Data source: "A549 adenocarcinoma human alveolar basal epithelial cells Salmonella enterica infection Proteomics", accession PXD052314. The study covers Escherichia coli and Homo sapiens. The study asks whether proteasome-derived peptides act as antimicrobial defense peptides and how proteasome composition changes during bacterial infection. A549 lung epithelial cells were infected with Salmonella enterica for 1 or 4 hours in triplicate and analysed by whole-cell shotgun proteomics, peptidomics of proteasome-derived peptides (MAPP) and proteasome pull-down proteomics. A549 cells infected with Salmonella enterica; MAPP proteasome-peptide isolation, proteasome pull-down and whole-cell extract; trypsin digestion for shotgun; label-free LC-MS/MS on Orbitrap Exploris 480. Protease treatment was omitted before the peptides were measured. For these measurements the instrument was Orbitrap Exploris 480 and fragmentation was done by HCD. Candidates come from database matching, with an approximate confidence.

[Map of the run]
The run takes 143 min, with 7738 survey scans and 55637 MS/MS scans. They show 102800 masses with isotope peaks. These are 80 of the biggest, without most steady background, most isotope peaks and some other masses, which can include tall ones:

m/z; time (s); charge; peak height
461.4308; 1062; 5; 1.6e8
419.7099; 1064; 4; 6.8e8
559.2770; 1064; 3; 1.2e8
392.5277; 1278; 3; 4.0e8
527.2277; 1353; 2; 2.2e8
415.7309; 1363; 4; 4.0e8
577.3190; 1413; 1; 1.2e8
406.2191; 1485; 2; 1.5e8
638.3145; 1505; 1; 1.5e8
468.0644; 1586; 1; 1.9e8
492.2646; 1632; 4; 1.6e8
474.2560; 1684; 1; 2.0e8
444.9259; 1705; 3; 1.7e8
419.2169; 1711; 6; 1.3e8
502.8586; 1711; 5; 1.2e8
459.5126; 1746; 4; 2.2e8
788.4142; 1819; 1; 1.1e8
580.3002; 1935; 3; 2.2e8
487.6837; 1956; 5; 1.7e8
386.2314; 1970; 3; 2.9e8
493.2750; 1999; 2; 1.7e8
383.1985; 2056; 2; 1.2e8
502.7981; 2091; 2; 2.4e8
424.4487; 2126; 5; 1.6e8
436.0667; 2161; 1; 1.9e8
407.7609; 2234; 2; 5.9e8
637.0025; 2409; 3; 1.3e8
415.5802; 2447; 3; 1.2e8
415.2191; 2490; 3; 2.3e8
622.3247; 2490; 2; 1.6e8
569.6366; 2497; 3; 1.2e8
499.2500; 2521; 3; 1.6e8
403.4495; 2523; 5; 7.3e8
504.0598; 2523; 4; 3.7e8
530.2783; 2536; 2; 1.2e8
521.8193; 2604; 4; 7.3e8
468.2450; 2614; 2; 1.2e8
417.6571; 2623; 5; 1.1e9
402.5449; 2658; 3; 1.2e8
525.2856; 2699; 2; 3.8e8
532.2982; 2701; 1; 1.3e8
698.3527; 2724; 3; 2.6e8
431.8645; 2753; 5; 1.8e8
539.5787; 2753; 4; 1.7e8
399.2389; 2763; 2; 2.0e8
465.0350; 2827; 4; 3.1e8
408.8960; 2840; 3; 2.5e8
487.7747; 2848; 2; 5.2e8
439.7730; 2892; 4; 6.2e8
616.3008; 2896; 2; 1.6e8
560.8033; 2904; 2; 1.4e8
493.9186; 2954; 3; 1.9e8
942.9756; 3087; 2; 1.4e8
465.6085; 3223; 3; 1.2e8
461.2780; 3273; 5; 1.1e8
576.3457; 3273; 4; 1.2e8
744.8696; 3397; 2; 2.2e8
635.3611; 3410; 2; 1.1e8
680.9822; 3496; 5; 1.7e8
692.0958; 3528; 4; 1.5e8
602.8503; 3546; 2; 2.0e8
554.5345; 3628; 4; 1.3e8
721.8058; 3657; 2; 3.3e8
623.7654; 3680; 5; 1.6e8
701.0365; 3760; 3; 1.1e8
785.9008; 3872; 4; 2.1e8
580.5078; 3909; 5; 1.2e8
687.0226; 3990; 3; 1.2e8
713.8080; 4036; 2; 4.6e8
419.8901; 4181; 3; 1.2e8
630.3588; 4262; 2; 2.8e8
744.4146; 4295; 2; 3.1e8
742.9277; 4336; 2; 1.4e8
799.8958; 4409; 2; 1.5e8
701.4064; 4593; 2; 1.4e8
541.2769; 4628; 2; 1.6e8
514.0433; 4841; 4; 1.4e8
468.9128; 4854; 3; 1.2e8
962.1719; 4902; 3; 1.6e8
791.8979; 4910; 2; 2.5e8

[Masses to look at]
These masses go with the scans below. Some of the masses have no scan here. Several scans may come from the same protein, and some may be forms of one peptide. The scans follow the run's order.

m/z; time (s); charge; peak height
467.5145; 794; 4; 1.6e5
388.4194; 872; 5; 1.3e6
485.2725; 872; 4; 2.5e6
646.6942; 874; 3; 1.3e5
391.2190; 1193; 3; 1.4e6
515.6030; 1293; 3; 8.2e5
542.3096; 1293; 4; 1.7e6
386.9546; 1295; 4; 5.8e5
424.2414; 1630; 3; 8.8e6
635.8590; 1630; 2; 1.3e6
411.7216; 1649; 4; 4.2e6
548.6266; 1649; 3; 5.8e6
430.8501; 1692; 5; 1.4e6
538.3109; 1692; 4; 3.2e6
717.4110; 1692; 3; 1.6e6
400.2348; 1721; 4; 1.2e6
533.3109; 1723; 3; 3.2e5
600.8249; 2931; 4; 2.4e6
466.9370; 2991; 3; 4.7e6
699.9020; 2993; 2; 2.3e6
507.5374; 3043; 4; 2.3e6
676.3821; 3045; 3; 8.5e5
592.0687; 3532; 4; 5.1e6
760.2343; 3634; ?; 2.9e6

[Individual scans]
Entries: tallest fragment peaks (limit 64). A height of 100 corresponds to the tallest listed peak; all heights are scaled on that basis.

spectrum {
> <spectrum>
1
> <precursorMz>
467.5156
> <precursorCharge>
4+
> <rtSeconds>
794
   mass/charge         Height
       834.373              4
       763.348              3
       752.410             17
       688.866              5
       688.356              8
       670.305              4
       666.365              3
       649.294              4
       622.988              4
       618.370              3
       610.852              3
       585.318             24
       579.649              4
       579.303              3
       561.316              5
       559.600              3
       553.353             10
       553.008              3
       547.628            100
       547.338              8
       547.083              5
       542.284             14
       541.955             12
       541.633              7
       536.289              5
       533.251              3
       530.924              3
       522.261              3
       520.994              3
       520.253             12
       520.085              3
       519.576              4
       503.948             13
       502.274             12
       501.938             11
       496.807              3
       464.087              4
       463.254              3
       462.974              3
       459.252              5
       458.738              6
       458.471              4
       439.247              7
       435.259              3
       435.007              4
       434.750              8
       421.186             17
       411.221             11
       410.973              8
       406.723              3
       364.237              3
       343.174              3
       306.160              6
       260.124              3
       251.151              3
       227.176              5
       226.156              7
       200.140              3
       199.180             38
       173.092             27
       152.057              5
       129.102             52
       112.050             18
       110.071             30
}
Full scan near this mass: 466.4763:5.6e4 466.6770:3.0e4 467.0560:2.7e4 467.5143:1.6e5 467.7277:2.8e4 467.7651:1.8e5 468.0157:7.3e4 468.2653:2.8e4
Marked peaks: 306.16 (y2 +RM), 421.19 (y3 +D), 520.25 (y4 +V), 649.29 (y5 +E), 763.35 (y6 +N), 834.37 (y7 +A), 688.36 (y11^2), 752.41 (y12^2 +K), 501.94 (y12^3), 547.63 (y13^3 +H), 410.97 (y13^4), 585.32 (y14^3 +I), 227.18 (b2 +LI), 364.24 (b3 +H), 199.18 (a2), 463.25 (parent-NH3^4), 200.14 (internal-KA), 251.15 (internal-IH), 110.07 (H immonium), 411.22 (y13^4 13C), 502.27 (y12^3 13C)
Likeliest peptide: LIHKERKKANEVDRM
Confidence: 0.99
Next best: none
Source protein: Ribose-phosphate pyrophosphokinase 1 (PRPS1, P60891) (or a close relative)

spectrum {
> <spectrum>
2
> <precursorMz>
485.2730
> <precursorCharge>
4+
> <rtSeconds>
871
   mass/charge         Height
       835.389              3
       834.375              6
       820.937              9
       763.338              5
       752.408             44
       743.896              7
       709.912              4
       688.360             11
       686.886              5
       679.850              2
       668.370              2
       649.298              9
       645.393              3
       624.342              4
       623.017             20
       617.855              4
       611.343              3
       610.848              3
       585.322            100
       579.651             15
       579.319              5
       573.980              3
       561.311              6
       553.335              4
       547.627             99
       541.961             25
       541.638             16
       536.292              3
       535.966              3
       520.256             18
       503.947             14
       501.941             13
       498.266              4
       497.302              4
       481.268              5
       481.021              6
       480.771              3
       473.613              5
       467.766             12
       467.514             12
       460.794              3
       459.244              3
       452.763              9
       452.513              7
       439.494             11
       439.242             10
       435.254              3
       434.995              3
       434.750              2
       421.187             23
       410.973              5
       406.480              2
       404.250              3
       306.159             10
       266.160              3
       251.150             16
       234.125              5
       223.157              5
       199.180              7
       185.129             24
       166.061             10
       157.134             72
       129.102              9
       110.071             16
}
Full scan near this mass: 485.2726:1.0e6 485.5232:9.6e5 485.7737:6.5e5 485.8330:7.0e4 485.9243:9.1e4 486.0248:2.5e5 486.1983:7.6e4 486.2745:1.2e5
Compared with scan 1, this peptide measures about 71.03 Da heavier. Shared peaks include that scan's y6, y7, y11^2, y12^2, y12^3, y13^3, y13^4 and y14^3.
Marked peaks: 306.16 (y2 +RM), 421.19 (y3 +D), 520.26 (y4 +V), 649.30 (y5 +E), 763.34 (y6 +N), 834.38 (y7 +A), 688.36 (y11^2), 459.24 (y11^3), 752.41 (y12^2 +K), 501.94 (y12^3), 820.94 (y13^2 +H), 547.63 (y13^3), 410.97 (y13^4), 585.32 (y14^3 +I), 439.24 (y14^4), 623.02 (y15^3 +L), 467.51 (y15^4), 185.13 (b2 +AL), 645.39 (b11^2), 709.91 (b12^2 +E), 473.61 (b12^3), 679.85 (y11-NH3^2), 743.90 (y12-NH3^2), 157.13 (a2), 480.77 (parent-H2O^4), 481.02 (parent-NH3^4), 223.16 (internal-IH-CO), 251.15 (internal-IH), 266.16 (internal-HK), 110.07 (H immonium), 439.49 (y14^4 13C), 467.77 (y15^4 13C), 481.27 (parent-NH3^4 13C)
Likeliest peptide: ALIHKERKKANEVDRM
Confidence: 0.99
Next best: none
Source protein: Ribose-phosphate pyrophosphokinase 1 (PRPS1, P60891) (or a close relative)

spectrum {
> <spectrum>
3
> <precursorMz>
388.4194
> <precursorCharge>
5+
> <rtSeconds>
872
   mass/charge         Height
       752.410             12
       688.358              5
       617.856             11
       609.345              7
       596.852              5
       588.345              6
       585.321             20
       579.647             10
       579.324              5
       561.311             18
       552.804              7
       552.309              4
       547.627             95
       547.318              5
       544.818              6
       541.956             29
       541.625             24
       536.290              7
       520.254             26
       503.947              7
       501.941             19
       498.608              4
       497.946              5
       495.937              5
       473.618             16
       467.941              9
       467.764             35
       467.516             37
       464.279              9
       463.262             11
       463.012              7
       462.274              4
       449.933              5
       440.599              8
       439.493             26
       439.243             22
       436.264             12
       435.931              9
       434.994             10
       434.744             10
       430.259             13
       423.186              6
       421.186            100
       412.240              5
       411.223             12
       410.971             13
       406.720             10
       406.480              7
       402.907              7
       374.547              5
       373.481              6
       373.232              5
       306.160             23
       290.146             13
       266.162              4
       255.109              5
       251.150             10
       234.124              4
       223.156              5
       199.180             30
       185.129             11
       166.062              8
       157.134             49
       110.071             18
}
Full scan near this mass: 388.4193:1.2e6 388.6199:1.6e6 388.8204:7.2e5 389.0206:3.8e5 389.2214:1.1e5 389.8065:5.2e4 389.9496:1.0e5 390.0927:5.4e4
Same neutral mass as scan 2, in a different charge state and at about the same time. The peaks in common include that scan's y2, y3, y4, y11^2, y12^2, y12^3, y13^3 and y14^3.
Marked peaks: 306.16 (y2 +RM), 421.19 (y3 +D), 520.25 (y4 +V), 688.36 (y11^2), 752.41 (y12^2 +K), 501.94 (y12^3), 547.63 (y13^3 +H), 585.32 (y14^3 +I), 185.13 (b2 +AL), 473.62 (b12^3), 157.13 (a2), 223.16 (internal-IH-CO), 251.15 (internal-IH), 266.16 (internal-HK), 110.07 (H immonium)
Likeliest peptide: ALIHKERKKANEVDRM
Confidence: 0.90
Next best: none
Source protein: Ribose-phosphate pyrophosphokinase 1 (PRPS1, P60891) (or a close relative)

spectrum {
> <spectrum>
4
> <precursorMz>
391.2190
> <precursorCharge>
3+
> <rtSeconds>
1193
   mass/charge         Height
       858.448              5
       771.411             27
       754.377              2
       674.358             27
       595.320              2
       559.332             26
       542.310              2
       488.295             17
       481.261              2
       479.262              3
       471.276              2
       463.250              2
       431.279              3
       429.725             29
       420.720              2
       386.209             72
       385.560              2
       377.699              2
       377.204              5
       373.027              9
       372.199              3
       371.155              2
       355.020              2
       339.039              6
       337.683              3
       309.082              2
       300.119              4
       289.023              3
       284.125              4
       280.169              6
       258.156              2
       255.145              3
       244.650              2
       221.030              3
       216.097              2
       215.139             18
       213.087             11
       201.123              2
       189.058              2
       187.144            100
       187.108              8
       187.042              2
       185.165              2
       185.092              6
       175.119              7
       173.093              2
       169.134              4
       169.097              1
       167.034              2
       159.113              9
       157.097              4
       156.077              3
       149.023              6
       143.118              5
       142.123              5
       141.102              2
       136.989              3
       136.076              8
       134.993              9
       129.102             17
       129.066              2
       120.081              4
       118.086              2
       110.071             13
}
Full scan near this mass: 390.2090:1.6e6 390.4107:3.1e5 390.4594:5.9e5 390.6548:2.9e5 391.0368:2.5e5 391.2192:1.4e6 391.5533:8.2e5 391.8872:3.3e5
Marked peaks: 175.12 (y1 +R), 488.30 (y5), 244.65 (y5^2), 559.33 (y6 +A), 280.17 (y6^2), 674.36 (y7 +D), 337.68 (y7^2), 771.41 (y8 +P), 386.21 (y8^2), 858.45 (y9 +S), 429.73 (y9^2), 479.26 (y10^2 +V), 215.14 (b2 +TI), 542.31 (y6-NH3), 377.20 (y8-H2O^2), 377.70 (y8-NH3^2), 420.72 (y9-H2O^2), 187.14 (a2), 129.07 (internal-AG), 157.10 (internal-SP-CO), 159.11 (internal-VS-CO), 169.10 (internal-VS-H2O), 185.09 (internal-SP), 187.11 (internal-VS), 213.09 (internal-PD), 284.13 (internal-PDA), 300.12 (internal-SPD), 371.16 (internal-SPDA)
Likeliest peptide: TIVSPDAGGAKR
Confidence: 0.99
Next best: none
Source protein: Ribose-phosphate pyrophosphokinase 1 (PRPS1, P60891)

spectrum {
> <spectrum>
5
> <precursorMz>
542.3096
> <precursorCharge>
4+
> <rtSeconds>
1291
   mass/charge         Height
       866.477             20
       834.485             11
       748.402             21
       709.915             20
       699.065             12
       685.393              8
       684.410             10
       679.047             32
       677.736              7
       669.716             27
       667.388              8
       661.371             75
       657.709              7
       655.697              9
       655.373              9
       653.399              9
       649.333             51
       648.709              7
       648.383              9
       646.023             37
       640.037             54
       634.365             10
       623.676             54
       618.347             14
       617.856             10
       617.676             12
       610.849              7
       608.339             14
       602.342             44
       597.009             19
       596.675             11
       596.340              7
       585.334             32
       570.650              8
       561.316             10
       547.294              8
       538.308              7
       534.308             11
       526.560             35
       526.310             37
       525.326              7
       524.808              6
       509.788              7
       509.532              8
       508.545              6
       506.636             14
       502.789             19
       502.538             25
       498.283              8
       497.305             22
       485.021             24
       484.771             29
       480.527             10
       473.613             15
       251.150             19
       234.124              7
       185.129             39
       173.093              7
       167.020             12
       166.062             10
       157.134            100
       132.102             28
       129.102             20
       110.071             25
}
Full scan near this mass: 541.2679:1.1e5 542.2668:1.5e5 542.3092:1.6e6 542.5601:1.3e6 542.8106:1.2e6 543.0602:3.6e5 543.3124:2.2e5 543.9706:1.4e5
Relative to scan 2, this peptide measures about 228.15 Da heavier. Shared peaks include scan 2's b2, b12^2 and b12^3. Shifted by that mass, divided by the ion's charge: that scan's y2 to 534.31 (y4 here), y3 to 649.33 (y5 here), y4 to 748.40 (y6 here), y12^2 to 866.48 (y14^2 here), y13^3 to 623.68 (y15^3 here).
Marked peaks: 132.10 (y1 +L), 534.31 (y4 +RM[Oxidation]V), 649.33 (y5 +D), 748.40 (y6 +V), 866.48 (y14^2), 623.68 (y15^3 +H), 661.37 (y16^3 +I), 699.07 (y17^3 +L), 185.13 (b2 +AL), 709.92 (b12^2), 473.61 (b12^3), 506.64 (b13^3 +V), 597.01 (b15^3 +DR), 646.02 (b16^3 +M[Oxidation]), 679.05 (b17^3 +V), 585.33 (y5-CH4SO), 834.49 (y14-CH4SO^2), 157.13 (a2), 526.31 (parent-CH4SO^4), 251.15 (internal-IH), 110.07 (H immonium), 526.56 (parent-CH4SO^4 13C)
Likeliest peptide: ALIHKERKKANEVDRM[Oxidation]VL
Confidence: 0.99
Next best: none
Source protein: Ribose-phosphate pyrophosphokinase 1 (PRPS1, P60891) (or a close relative)

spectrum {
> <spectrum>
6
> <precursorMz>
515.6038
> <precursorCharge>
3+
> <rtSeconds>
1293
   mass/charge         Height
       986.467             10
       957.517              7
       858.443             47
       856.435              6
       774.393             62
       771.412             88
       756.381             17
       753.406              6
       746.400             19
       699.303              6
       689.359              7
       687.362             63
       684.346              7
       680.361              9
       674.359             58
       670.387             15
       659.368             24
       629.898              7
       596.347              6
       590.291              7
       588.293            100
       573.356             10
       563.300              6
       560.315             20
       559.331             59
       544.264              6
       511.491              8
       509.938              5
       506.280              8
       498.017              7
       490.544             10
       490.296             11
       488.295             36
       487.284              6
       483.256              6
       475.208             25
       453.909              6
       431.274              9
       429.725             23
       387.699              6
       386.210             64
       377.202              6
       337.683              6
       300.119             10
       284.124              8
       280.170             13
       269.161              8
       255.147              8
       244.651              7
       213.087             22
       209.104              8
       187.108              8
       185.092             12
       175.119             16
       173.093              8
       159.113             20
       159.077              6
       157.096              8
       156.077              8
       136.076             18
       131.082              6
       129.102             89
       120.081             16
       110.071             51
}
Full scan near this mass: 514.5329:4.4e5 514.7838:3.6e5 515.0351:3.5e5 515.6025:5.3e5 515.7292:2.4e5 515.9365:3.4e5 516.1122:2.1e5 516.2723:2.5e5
Compared with scan 4, the neutral mass is about 373.15 Da heavier. Recurring here: that scan's y6, y6^2, y7, y7^2, y8, y8^2, y9 and y9^2. Moved by the same mass: scan 4's b2 to 588.29 (b5 here).
Marked peaks: 175.12 (y1 +R), 431.27 (y4 +GAK), 488.30 (y5 +G), 244.65 (y5^2), 559.33 (y6 +A), 280.17 (y6^2), 674.36 (y7 +D), 337.68 (y7^2), 771.41 (y8 +P), 386.21 (y8^2), 858.44 (y9 +S), 429.73 (y9^2), 957.52 (y10 +V), 475.21 (b4), 588.29 (b5 +I), 687.36 (b6 +V), 774.39 (b7 +S), 387.70 (b7^2), 986.47 (b9 +PD), 753.41 (y8-H2O), 377.20 (y8-H2O^2), 756.38 (b7-H2O), 659.37 (a6), 746.40 (a7), 157.10 (internal-SP-CO), 159.11 (internal-VS-CO), 185.09 (internal-SP), 187.11 (internal-VS), 213.09 (internal-PD), 284.12 (internal-PDA), 300.12 (internal-SPD)
Likeliest peptide: RNCTIVSPDAGGAKR
Confidence: 0.99
Next best: none
Source protein: Ribose-phosphate pyrophosphokinase 1 (PRPS1, P60891)

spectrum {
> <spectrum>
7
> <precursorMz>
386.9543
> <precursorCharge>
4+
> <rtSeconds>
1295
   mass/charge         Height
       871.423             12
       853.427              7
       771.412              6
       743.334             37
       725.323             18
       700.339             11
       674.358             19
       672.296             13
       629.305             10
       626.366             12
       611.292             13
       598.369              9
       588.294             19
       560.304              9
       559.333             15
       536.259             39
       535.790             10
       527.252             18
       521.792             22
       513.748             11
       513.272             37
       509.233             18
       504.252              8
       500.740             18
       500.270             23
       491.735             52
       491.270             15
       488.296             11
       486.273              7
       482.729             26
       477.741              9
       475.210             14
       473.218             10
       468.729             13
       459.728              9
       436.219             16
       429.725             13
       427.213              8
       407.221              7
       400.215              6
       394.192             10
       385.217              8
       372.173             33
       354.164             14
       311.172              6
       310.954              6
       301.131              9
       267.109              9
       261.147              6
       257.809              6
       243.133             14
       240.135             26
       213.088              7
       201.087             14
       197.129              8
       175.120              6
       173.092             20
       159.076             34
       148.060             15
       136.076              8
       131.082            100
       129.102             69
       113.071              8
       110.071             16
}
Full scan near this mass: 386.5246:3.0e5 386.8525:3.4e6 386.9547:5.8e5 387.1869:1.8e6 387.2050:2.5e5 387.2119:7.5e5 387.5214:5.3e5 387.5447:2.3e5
The same neutral mass as scan 6, at another charge and at about the same time. Shared peaks include that scan's b4, b5, y1, y5, y6, y7, y8 and y9^2.
Marked peaks: 175.12 (y1 +R), 488.30 (y5), 559.33 (y6 +A), 674.36 (y7 +D), 771.41 (y8 +P), 257.81 (y8^3), 429.73 (y9^2 +S), 475.21 (b4), 588.29 (b5 +I)
Likeliest peptide: RNCTIVSPDAGGAKR
Confidence: 0.90
Next best: none
Source protein: Ribose-phosphate pyrophosphokinase 1 (PRPS1, P60891)

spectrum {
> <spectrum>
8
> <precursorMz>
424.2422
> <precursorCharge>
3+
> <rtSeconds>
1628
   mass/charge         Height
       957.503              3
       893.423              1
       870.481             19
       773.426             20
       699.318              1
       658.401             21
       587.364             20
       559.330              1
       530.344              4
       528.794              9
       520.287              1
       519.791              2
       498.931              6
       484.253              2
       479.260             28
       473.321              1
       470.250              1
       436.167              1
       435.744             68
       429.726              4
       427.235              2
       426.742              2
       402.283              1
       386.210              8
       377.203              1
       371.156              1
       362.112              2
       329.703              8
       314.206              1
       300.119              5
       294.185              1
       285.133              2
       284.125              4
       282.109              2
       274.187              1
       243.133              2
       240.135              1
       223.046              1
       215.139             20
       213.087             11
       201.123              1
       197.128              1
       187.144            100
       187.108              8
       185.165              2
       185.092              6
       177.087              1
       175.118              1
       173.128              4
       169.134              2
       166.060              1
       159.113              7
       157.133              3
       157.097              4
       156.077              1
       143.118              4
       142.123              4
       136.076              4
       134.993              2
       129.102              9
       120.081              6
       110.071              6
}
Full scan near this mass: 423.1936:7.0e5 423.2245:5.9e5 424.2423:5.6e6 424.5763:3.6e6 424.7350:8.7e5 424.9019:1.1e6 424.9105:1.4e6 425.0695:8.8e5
Relative to scan 4, this peptide measures about 99.07 Da heavier. Shared peaks include scan 4's b2. Shifted by that mass, divided by the ion's charge: that scan's y1 to 274.19 (y2 here), y5 to 587.36 (y6 here), y5^2 to 294.19 (y6^2 here), y6 to 658.40 (y7 here), y6^2 to 329.70 (y7^2 here).
Marked peaks: 274.19 (y2 +RV), 402.28 (y3 +K), 473.32 (y4 +A), 530.34 (y5 +G), 587.36 (y6 +G), 294.19 (y6^2), 658.40 (y7 +A), 329.70 (y7^2), 773.43 (y8 +D), 870.48 (y9 +P), 435.74 (y9^2), 957.50 (y10 +S), 479.26 (y10^2), 528.79 (y11^2 +V), 215.14 (b2 +TI), 314.21 (b3 +V), 426.74 (y9-H2O^2), 427.24 (y9-NH3^2), 470.25 (y10-H2O^2), 519.79 (y11-H2O^2), 197.13 (b2-H2O), 187.14 (a2), 157.10 (internal-SP-CO), 159.11 (internal-VS-CO), 185.09 (internal-SP), 187.11 (internal-VS), 213.09 (internal-PD), 282.11 (internal-SPD-H2O), 284.13 (internal-PDA), 300.12 (internal-SPD), 371.16 (internal-SPDA)
Likeliest peptide: TIVSPDAGGAKRV
Confidence: 0.99
Next best: none
Source protein: Ribose-phosphate pyrophosphokinase 1 (PRPS1, P60891)

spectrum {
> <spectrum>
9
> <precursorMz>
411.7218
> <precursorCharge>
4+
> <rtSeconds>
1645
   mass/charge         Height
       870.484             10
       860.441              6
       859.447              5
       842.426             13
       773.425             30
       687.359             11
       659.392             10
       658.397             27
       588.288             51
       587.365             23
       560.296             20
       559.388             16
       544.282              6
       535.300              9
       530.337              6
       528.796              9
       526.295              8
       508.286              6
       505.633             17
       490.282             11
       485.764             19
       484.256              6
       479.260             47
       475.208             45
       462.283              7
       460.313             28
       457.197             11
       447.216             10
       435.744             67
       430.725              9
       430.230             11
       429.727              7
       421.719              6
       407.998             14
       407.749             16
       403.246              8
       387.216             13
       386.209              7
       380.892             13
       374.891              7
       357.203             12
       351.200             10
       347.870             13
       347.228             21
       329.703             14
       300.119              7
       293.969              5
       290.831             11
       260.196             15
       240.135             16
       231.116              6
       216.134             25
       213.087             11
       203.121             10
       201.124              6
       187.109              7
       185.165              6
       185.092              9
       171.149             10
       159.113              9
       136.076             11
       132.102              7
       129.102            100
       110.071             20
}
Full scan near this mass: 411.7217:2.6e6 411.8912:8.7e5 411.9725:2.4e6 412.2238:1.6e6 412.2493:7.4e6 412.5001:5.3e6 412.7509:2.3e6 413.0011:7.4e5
Against scan 6, the neutral mass is about 99.07 Da heavier. The peaks in common include that scan's b4, b5 and b6. Moved by the same mass, divided by the ion's charge: scan 6's y4 to 530.34 (y5 here), y5 to 587.37 (y6 here), y6 to 658.40 (y7 here), y6^2 to 329.70 (y7^2 here), y7 to 773.43 (y8 here).
Marked peaks: 530.34 (y5), 587.37 (y6 +G), 658.40 (y7 +A), 329.70 (y7^2), 773.43 (y8 +D), 387.22 (y8^2), 870.48 (y9 +P), 435.74 (y9^2), 290.83 (y9^3), 479.26 (y10^2 +S), 528.80 (y11^2 +V), 475.21 (b4), 588.29 (b5 +I), 687.36 (b6 +V), 457.20 (b4-H2O), 447.22 (a4), 560.30 (a5), 300.12 (internal-SPD)
Likeliest peptide: RNCTIVSPDAGGAKRV
Confidence: 0.99
Next best: none
Source protein: Ribose-phosphate pyrophosphokinase 1 (PRPS1, P60891)

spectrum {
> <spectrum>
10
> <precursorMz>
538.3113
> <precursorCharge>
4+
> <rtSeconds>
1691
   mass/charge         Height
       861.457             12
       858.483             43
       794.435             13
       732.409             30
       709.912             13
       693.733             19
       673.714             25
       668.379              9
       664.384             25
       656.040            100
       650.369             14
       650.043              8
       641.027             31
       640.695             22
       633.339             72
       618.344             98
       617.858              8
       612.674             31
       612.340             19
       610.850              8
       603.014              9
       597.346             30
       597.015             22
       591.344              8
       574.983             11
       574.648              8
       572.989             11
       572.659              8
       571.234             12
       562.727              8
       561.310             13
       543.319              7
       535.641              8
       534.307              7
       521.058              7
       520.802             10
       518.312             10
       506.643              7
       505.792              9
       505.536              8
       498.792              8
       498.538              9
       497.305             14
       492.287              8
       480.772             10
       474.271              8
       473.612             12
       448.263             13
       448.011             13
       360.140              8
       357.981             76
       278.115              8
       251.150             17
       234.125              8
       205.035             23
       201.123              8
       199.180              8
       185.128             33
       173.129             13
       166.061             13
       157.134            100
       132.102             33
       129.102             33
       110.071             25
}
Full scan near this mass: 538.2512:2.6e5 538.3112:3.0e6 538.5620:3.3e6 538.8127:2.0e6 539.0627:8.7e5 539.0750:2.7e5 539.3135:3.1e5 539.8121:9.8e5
Against scan 5, the neutral mass is about 15.99 Da lighter. Shared peaks include that scan's b2, b12^2, b12^3, b15^3 and y1. Shifted by that mass, divided by the ion's charge: that scan's b16^3 to 640.70, b17^3 to 673.71, y4 to 518.31, y5 to 633.34, y6 to 732.41.
Marked peaks: 132.10 (y1 +L), 518.31 (y4 +RMV), 633.34 (y5 +D), 732.41 (y6 +V), 861.46 (y7 +E), 794.44 (y13^2), 858.48 (y14^2 +K), 572.66 (y14^3), 618.34 (y15^3 +H), 656.04 (y16^3 +I), 693.73 (y17^3 +L), 185.13 (b2 +AL), 709.91 (b12^2), 473.61 (b12^3), 597.02 (b15^3 +VDR), 640.70 (b16^3 +M), 673.71 (b17^3 +V), 157.13 (a2), 251.15 (internal-IH), 110.07 (H immonium), 572.99 (y14^3 13C), 597.35 (b15^3 13C), 641.03 (b16^3 13C)
Likeliest peptide: ALIHKERKKANEVDRMVL
Confidence: 0.99
Next best: none
Source protein: Ribose-phosphate pyrophosphokinase 1 (PRPS1, P60891) (or a close relative)

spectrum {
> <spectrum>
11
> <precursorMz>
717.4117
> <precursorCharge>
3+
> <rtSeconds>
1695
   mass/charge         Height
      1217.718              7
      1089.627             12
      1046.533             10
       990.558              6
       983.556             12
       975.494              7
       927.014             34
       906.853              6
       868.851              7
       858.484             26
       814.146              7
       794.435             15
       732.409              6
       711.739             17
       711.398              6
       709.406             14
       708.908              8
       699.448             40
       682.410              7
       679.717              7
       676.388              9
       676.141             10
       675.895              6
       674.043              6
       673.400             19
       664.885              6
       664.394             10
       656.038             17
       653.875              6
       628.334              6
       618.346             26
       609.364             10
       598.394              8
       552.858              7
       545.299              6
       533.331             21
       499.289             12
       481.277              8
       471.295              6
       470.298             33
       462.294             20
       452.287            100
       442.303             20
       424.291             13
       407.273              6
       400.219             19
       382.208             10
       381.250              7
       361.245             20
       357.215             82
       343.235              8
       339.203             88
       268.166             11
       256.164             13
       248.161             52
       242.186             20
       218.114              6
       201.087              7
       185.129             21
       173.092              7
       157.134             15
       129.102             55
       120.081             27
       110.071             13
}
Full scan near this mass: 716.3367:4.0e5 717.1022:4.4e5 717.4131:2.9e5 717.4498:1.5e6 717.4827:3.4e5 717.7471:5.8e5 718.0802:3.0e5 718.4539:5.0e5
Same neutral mass as scan 10, at another charge and at about the same time. Recurring here: that scan's b2, y6, y13^2, y14^2, y15^3 and y16^3.
Marked peaks: 732.41 (y6), 975.49 (y8 +NE), 1046.53 (y9 +A), 794.44 (y13^2), 858.48 (y14^2 +K), 927.01 (y15^2 +H), 618.35 (y15^3), 983.56 (y16^2 +I), 656.04 (y16^3), 185.13 (b2 +AL), 552.86 (b9^2), 157.13 (a2), 711.74 (parent-NH3^3), 110.07 (H immonium)
Likeliest peptide: ALIHKERKKANEVDRMVL
Confidence: 0.90
Next best: none
Source protein: Ribose-phosphate pyrophosphokinase 1 (PRPS1, P60891) (or a close relative)

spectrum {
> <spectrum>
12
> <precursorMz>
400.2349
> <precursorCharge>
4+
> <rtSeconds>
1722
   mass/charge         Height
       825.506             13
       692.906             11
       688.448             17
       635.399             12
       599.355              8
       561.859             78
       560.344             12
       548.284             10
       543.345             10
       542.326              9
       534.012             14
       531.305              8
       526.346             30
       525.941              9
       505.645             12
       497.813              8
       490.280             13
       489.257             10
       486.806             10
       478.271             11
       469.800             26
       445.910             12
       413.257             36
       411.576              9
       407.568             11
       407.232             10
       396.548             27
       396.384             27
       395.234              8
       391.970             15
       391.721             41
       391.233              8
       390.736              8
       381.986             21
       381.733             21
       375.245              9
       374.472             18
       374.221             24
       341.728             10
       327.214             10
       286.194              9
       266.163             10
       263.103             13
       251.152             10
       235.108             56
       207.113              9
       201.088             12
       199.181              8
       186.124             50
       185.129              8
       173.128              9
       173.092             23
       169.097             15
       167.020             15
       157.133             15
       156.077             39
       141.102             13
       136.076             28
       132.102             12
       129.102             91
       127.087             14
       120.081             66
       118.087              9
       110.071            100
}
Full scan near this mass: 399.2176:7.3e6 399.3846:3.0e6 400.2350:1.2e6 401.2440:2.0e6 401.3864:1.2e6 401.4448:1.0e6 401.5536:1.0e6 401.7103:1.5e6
Marked peaks: 560.34 (y4), 688.45 (y5 +K), 825.51 (y6 +H), 413.26 (y6^2), 469.80 (y7^2 +I), 526.35 (y8^2 +L), 561.86 (y9^2 +A), 635.40 (y10^2 +F), 692.91 (y11^2 +D), 129.10 (y1-H2O), 186.12 (a2), 110.07 (H immonium), 120.08 (F immonium)
Likeliest peptide: NVDFALIHKERKK
Confidence: 0.99
Next best: none
Source protein: Ribose-phosphate pyrophosphokinase 1 (PRPS1, P60891) (or a close relative)

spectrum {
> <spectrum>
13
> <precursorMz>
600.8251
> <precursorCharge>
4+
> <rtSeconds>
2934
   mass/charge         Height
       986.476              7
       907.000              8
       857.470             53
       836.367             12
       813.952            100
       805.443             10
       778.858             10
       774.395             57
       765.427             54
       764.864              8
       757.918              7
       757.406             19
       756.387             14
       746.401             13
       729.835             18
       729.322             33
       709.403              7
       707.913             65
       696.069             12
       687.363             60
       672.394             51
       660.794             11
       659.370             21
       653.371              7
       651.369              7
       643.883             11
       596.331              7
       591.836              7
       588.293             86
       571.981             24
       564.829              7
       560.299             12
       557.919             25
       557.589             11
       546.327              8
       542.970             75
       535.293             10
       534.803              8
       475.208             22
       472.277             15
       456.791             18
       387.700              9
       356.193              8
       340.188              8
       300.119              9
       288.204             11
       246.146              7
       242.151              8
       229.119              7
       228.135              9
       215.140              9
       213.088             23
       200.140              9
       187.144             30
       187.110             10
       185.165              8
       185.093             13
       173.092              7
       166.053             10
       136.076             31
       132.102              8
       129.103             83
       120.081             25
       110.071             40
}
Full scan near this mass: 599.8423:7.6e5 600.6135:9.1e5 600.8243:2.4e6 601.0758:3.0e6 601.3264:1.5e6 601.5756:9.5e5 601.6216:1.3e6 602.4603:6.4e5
Relative to scan 9, this peptide measures about 756.41 Da heavier. The peaks in common include scan 9's b4, b5 and b6. Shifted by that mass, divided by the ion's charge: that scan's y7^2 to 707.91 (y14^2 here), y8^2 to 765.43 (y15^2 here), y9^2 to 813.95 (y16^2 here), y9^3 to 542.97 (y16^3 here), y10^2 to 857.47 (y17^2 here).
Marked peaks: 132.10 (y1 +L), 288.20 (y2 +R), 643.88 (y12^2), 672.39 (y13^2 +G), 707.91 (y14^2 +A), 472.28 (y14^3), 765.43 (y15^2 +D), 813.95 (y16^2 +P), 542.97 (y16^3), 857.47 (y17^2 +S), 571.98 (y17^3), 907.00 (y18^2 +V), 475.21 (b4), 588.29 (b5 +I), 687.36 (b6 +V), 774.40 (b7 +S), 387.70 (b7^2), 986.48 (b9 +PD), 805.44 (y16-NH3^2), 756.39 (b7-H2O), 560.30 (a5), 659.37 (a6), 746.40 (a7), 185.09 (internal-SP), 187.11 (internal-VS), 187.14 (internal-TI-CO), 200.14 (internal-AK), 213.09 (internal-PD), 215.14 (internal-TI), 300.12 (internal-SPD)
Likeliest peptide: RNCTIVSPDAGGAKRVTSIADRL
Confidence: 0.90
Next best: none
Source protein: Ribose-phosphate pyrophosphokinase 1 (PRPS1, P60891)

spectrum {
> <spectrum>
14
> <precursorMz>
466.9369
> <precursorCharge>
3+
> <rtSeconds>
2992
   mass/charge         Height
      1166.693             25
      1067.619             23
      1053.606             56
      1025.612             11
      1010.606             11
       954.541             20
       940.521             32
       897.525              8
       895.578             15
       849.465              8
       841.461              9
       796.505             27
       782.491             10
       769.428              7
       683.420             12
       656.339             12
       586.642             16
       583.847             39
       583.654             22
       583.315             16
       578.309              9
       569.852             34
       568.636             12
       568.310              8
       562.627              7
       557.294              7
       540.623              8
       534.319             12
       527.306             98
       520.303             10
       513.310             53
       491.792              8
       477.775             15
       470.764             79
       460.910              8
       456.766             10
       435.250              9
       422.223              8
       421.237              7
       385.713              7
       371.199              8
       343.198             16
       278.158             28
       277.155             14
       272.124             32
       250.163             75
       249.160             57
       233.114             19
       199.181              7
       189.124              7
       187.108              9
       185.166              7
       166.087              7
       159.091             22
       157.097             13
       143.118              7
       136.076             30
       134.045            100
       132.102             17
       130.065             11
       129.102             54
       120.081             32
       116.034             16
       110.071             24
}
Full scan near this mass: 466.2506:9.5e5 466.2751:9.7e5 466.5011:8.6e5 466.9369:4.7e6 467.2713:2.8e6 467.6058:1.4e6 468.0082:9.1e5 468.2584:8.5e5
Marked peaks: 134.05 (y1 +D), 233.11 (y2 +V), 157.10 (b2 +VG), 272.12 (b3 +D), 385.71 (b7^2), 435.25 (b8^2 +V), 940.52 (b9 +A), 470.76 (b9^2), 1053.61 (b10 +I), 527.31 (b10^2), 1166.69 (b11 +L), 583.85 (b11^2), 116.03 (y1-H2O), 1010.61 (y9-H2O), 129.10 (a2), 1025.61 (a10), 343.20 (internal-DVK)
Likeliest peptide: VGDVKDRVAILVD
Confidence: 0.99
Next best: none
Source protein: Ribose-phosphate pyrophosphokinase 1 (PRPS1, P60891) (or a close relative)

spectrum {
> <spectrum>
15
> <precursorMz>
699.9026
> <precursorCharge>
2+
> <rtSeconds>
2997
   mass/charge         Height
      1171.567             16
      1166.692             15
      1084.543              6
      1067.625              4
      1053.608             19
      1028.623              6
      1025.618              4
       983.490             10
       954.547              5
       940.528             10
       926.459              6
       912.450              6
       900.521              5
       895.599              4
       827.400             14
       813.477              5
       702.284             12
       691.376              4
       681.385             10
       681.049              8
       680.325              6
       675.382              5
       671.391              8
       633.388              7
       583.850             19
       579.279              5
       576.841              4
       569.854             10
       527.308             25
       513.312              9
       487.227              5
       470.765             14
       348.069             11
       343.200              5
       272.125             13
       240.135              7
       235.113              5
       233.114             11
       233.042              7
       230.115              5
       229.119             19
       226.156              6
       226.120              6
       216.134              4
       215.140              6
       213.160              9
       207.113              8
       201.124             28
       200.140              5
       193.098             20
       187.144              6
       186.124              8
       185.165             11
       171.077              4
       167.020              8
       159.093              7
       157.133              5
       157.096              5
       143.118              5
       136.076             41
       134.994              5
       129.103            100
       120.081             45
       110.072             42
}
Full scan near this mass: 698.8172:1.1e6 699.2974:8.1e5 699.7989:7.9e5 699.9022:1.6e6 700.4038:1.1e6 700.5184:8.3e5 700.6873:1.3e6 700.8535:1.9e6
Same neutral mass as scan 14, in a different charge state and at about the same time. The peaks in common include scan 14's b3, b9, b9^2, b10, b10^2, b11, b11^2 and y2.
Marked peaks: 233.11 (y2 +VD), 900.52 (y8), 1028.62 (y9 +K), 157.10 (b2 +VG), 272.13 (b3 +D), 940.53 (b9), 470.77 (b9^2), 1053.61 (b10 +I), 527.31 (b10^2), 1166.69 (b11 +L), 583.85 (b11^2), 633.39 (b12^2 +V), 129.10 (a2), 1025.62 (a10), 343.20 (internal-DVK)
Likeliest peptide: VGDVKDRVAILVD
Confidence: 0.99
Next best: none
Source protein: Ribose-phosphate pyrophosphokinase 1 (PRPS1, P60891) (or a close relative)
Probably mixed in: VESTGVFTTMEKA (2+), giving 229.12 (b2), 579.28 (y5), 827.40 (y7), 983.49 (y9), 1084.54 (y10), 1171.57 (y11)

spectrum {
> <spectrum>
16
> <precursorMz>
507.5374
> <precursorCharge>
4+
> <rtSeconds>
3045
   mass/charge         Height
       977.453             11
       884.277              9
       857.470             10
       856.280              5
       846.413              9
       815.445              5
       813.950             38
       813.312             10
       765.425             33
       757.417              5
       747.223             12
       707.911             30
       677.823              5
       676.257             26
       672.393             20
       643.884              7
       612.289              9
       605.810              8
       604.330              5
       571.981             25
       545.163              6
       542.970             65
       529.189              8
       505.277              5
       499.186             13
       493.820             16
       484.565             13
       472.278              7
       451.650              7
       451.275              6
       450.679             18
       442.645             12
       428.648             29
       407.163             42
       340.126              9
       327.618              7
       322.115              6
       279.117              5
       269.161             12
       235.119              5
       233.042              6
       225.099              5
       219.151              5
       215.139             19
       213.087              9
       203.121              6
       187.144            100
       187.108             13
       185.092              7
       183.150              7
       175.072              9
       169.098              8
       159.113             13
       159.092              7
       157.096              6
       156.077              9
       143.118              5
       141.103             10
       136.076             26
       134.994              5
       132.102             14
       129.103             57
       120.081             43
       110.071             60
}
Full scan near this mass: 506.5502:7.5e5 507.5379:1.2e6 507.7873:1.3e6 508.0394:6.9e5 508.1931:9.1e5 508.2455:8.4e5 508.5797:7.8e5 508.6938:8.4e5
Against scan 13, the neutral mass is about 373.15 Da lighter. Recurring here: that scan's y13^2, y14^2, y14^3, y15^2, y16^2, y16^3, y17^2 and y17^3. Moved by the same mass: scan 13's b5 to 215.14 (b2 here).
Marked peaks: 132.10 (y1 +L), 643.88 (y12^2), 672.39 (y13^2 +G), 707.91 (y14^2 +A), 472.28 (y14^3), 765.43 (y15^2 +D), 813.95 (y16^2 +P), 542.97 (y16^3), 857.47 (y17^2 +S), 571.98 (y17^3), 215.14 (b2 +TI), 757.42 (y7-H2O), 187.14 (a2)
Likeliest peptide: TIVSPDAGGAKRVTSIADRL
Confidence: 0.90
Next best: none
Source protein: Ribose-phosphate pyrophosphokinase 1 (PRPS1, P60891)

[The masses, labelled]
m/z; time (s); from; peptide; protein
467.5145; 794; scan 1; LIHKERKKANEVDRM; PRPS1 (or a close relative)
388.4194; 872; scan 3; ALIHKERKKANEVDRM; PRPS1 (or a close relative)
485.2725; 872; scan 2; ALIHKERKKANEVDRM; PRPS1 (or a close relative)
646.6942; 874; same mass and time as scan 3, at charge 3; ALIHKERKKANEVDRM; PRPS1 (or a close relative)
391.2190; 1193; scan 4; TIVSPDAGGAKR; PRPS1
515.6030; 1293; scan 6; RNCTIVSPDAGGAKR; PRPS1
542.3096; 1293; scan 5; ALIHKERKKANEVDRM[Oxidation]VL; PRPS1 (or a close relative)
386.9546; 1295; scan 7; RNCTIVSPDAGGAKR; PRPS1
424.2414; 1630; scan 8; TIVSPDAGGAKRV; PRPS1
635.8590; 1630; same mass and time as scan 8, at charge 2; TIVSPDAGGAKRV; PRPS1
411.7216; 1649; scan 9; RNCTIVSPDAGGAKRV; PRPS1
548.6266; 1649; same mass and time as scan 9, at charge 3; RNCTIVSPDAGGAKRV; PRPS1
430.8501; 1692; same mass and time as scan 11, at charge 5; ALIHKERKKANEVDRMVL; PRPS1 (or a close relative)
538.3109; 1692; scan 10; ALIHKERKKANEVDRMVL; PRPS1 (or a close relative)
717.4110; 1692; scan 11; ALIHKERKKANEVDRMVL; PRPS1 (or a close relative)
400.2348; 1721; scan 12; NVDFALIHKERKK; PRPS1 (or a close relative)
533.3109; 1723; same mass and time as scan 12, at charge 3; NVDFALIHKERKK; PRPS1 (or a close relative)
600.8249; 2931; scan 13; RNCTIVSPDAGGAKRVTSIADRL; PRPS1
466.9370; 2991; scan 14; VGDVKDRVAILVD; PRPS1 (or a close relative)
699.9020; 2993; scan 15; VGDVKDRVAILVD; PRPS1 (or a close relative)
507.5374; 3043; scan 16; TIVSPDAGGAKRVTSIADRL; PRPS1
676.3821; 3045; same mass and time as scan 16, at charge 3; TIVSPDAGGAKRVTSIADRL; PRPS1
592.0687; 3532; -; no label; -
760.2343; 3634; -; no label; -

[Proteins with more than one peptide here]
- Scans 1, 2, 3, 4, 5, 6, 7, 8, 9, 10, 11, 12, 13, 14, 15 and 16: 11 peptides of Ribose-phosphate pyrophosphokinase 1 (PRPS1, P60891). These scans cover residues 163-220 of its 318 residues. 5 of the peptides could also come from a close relative.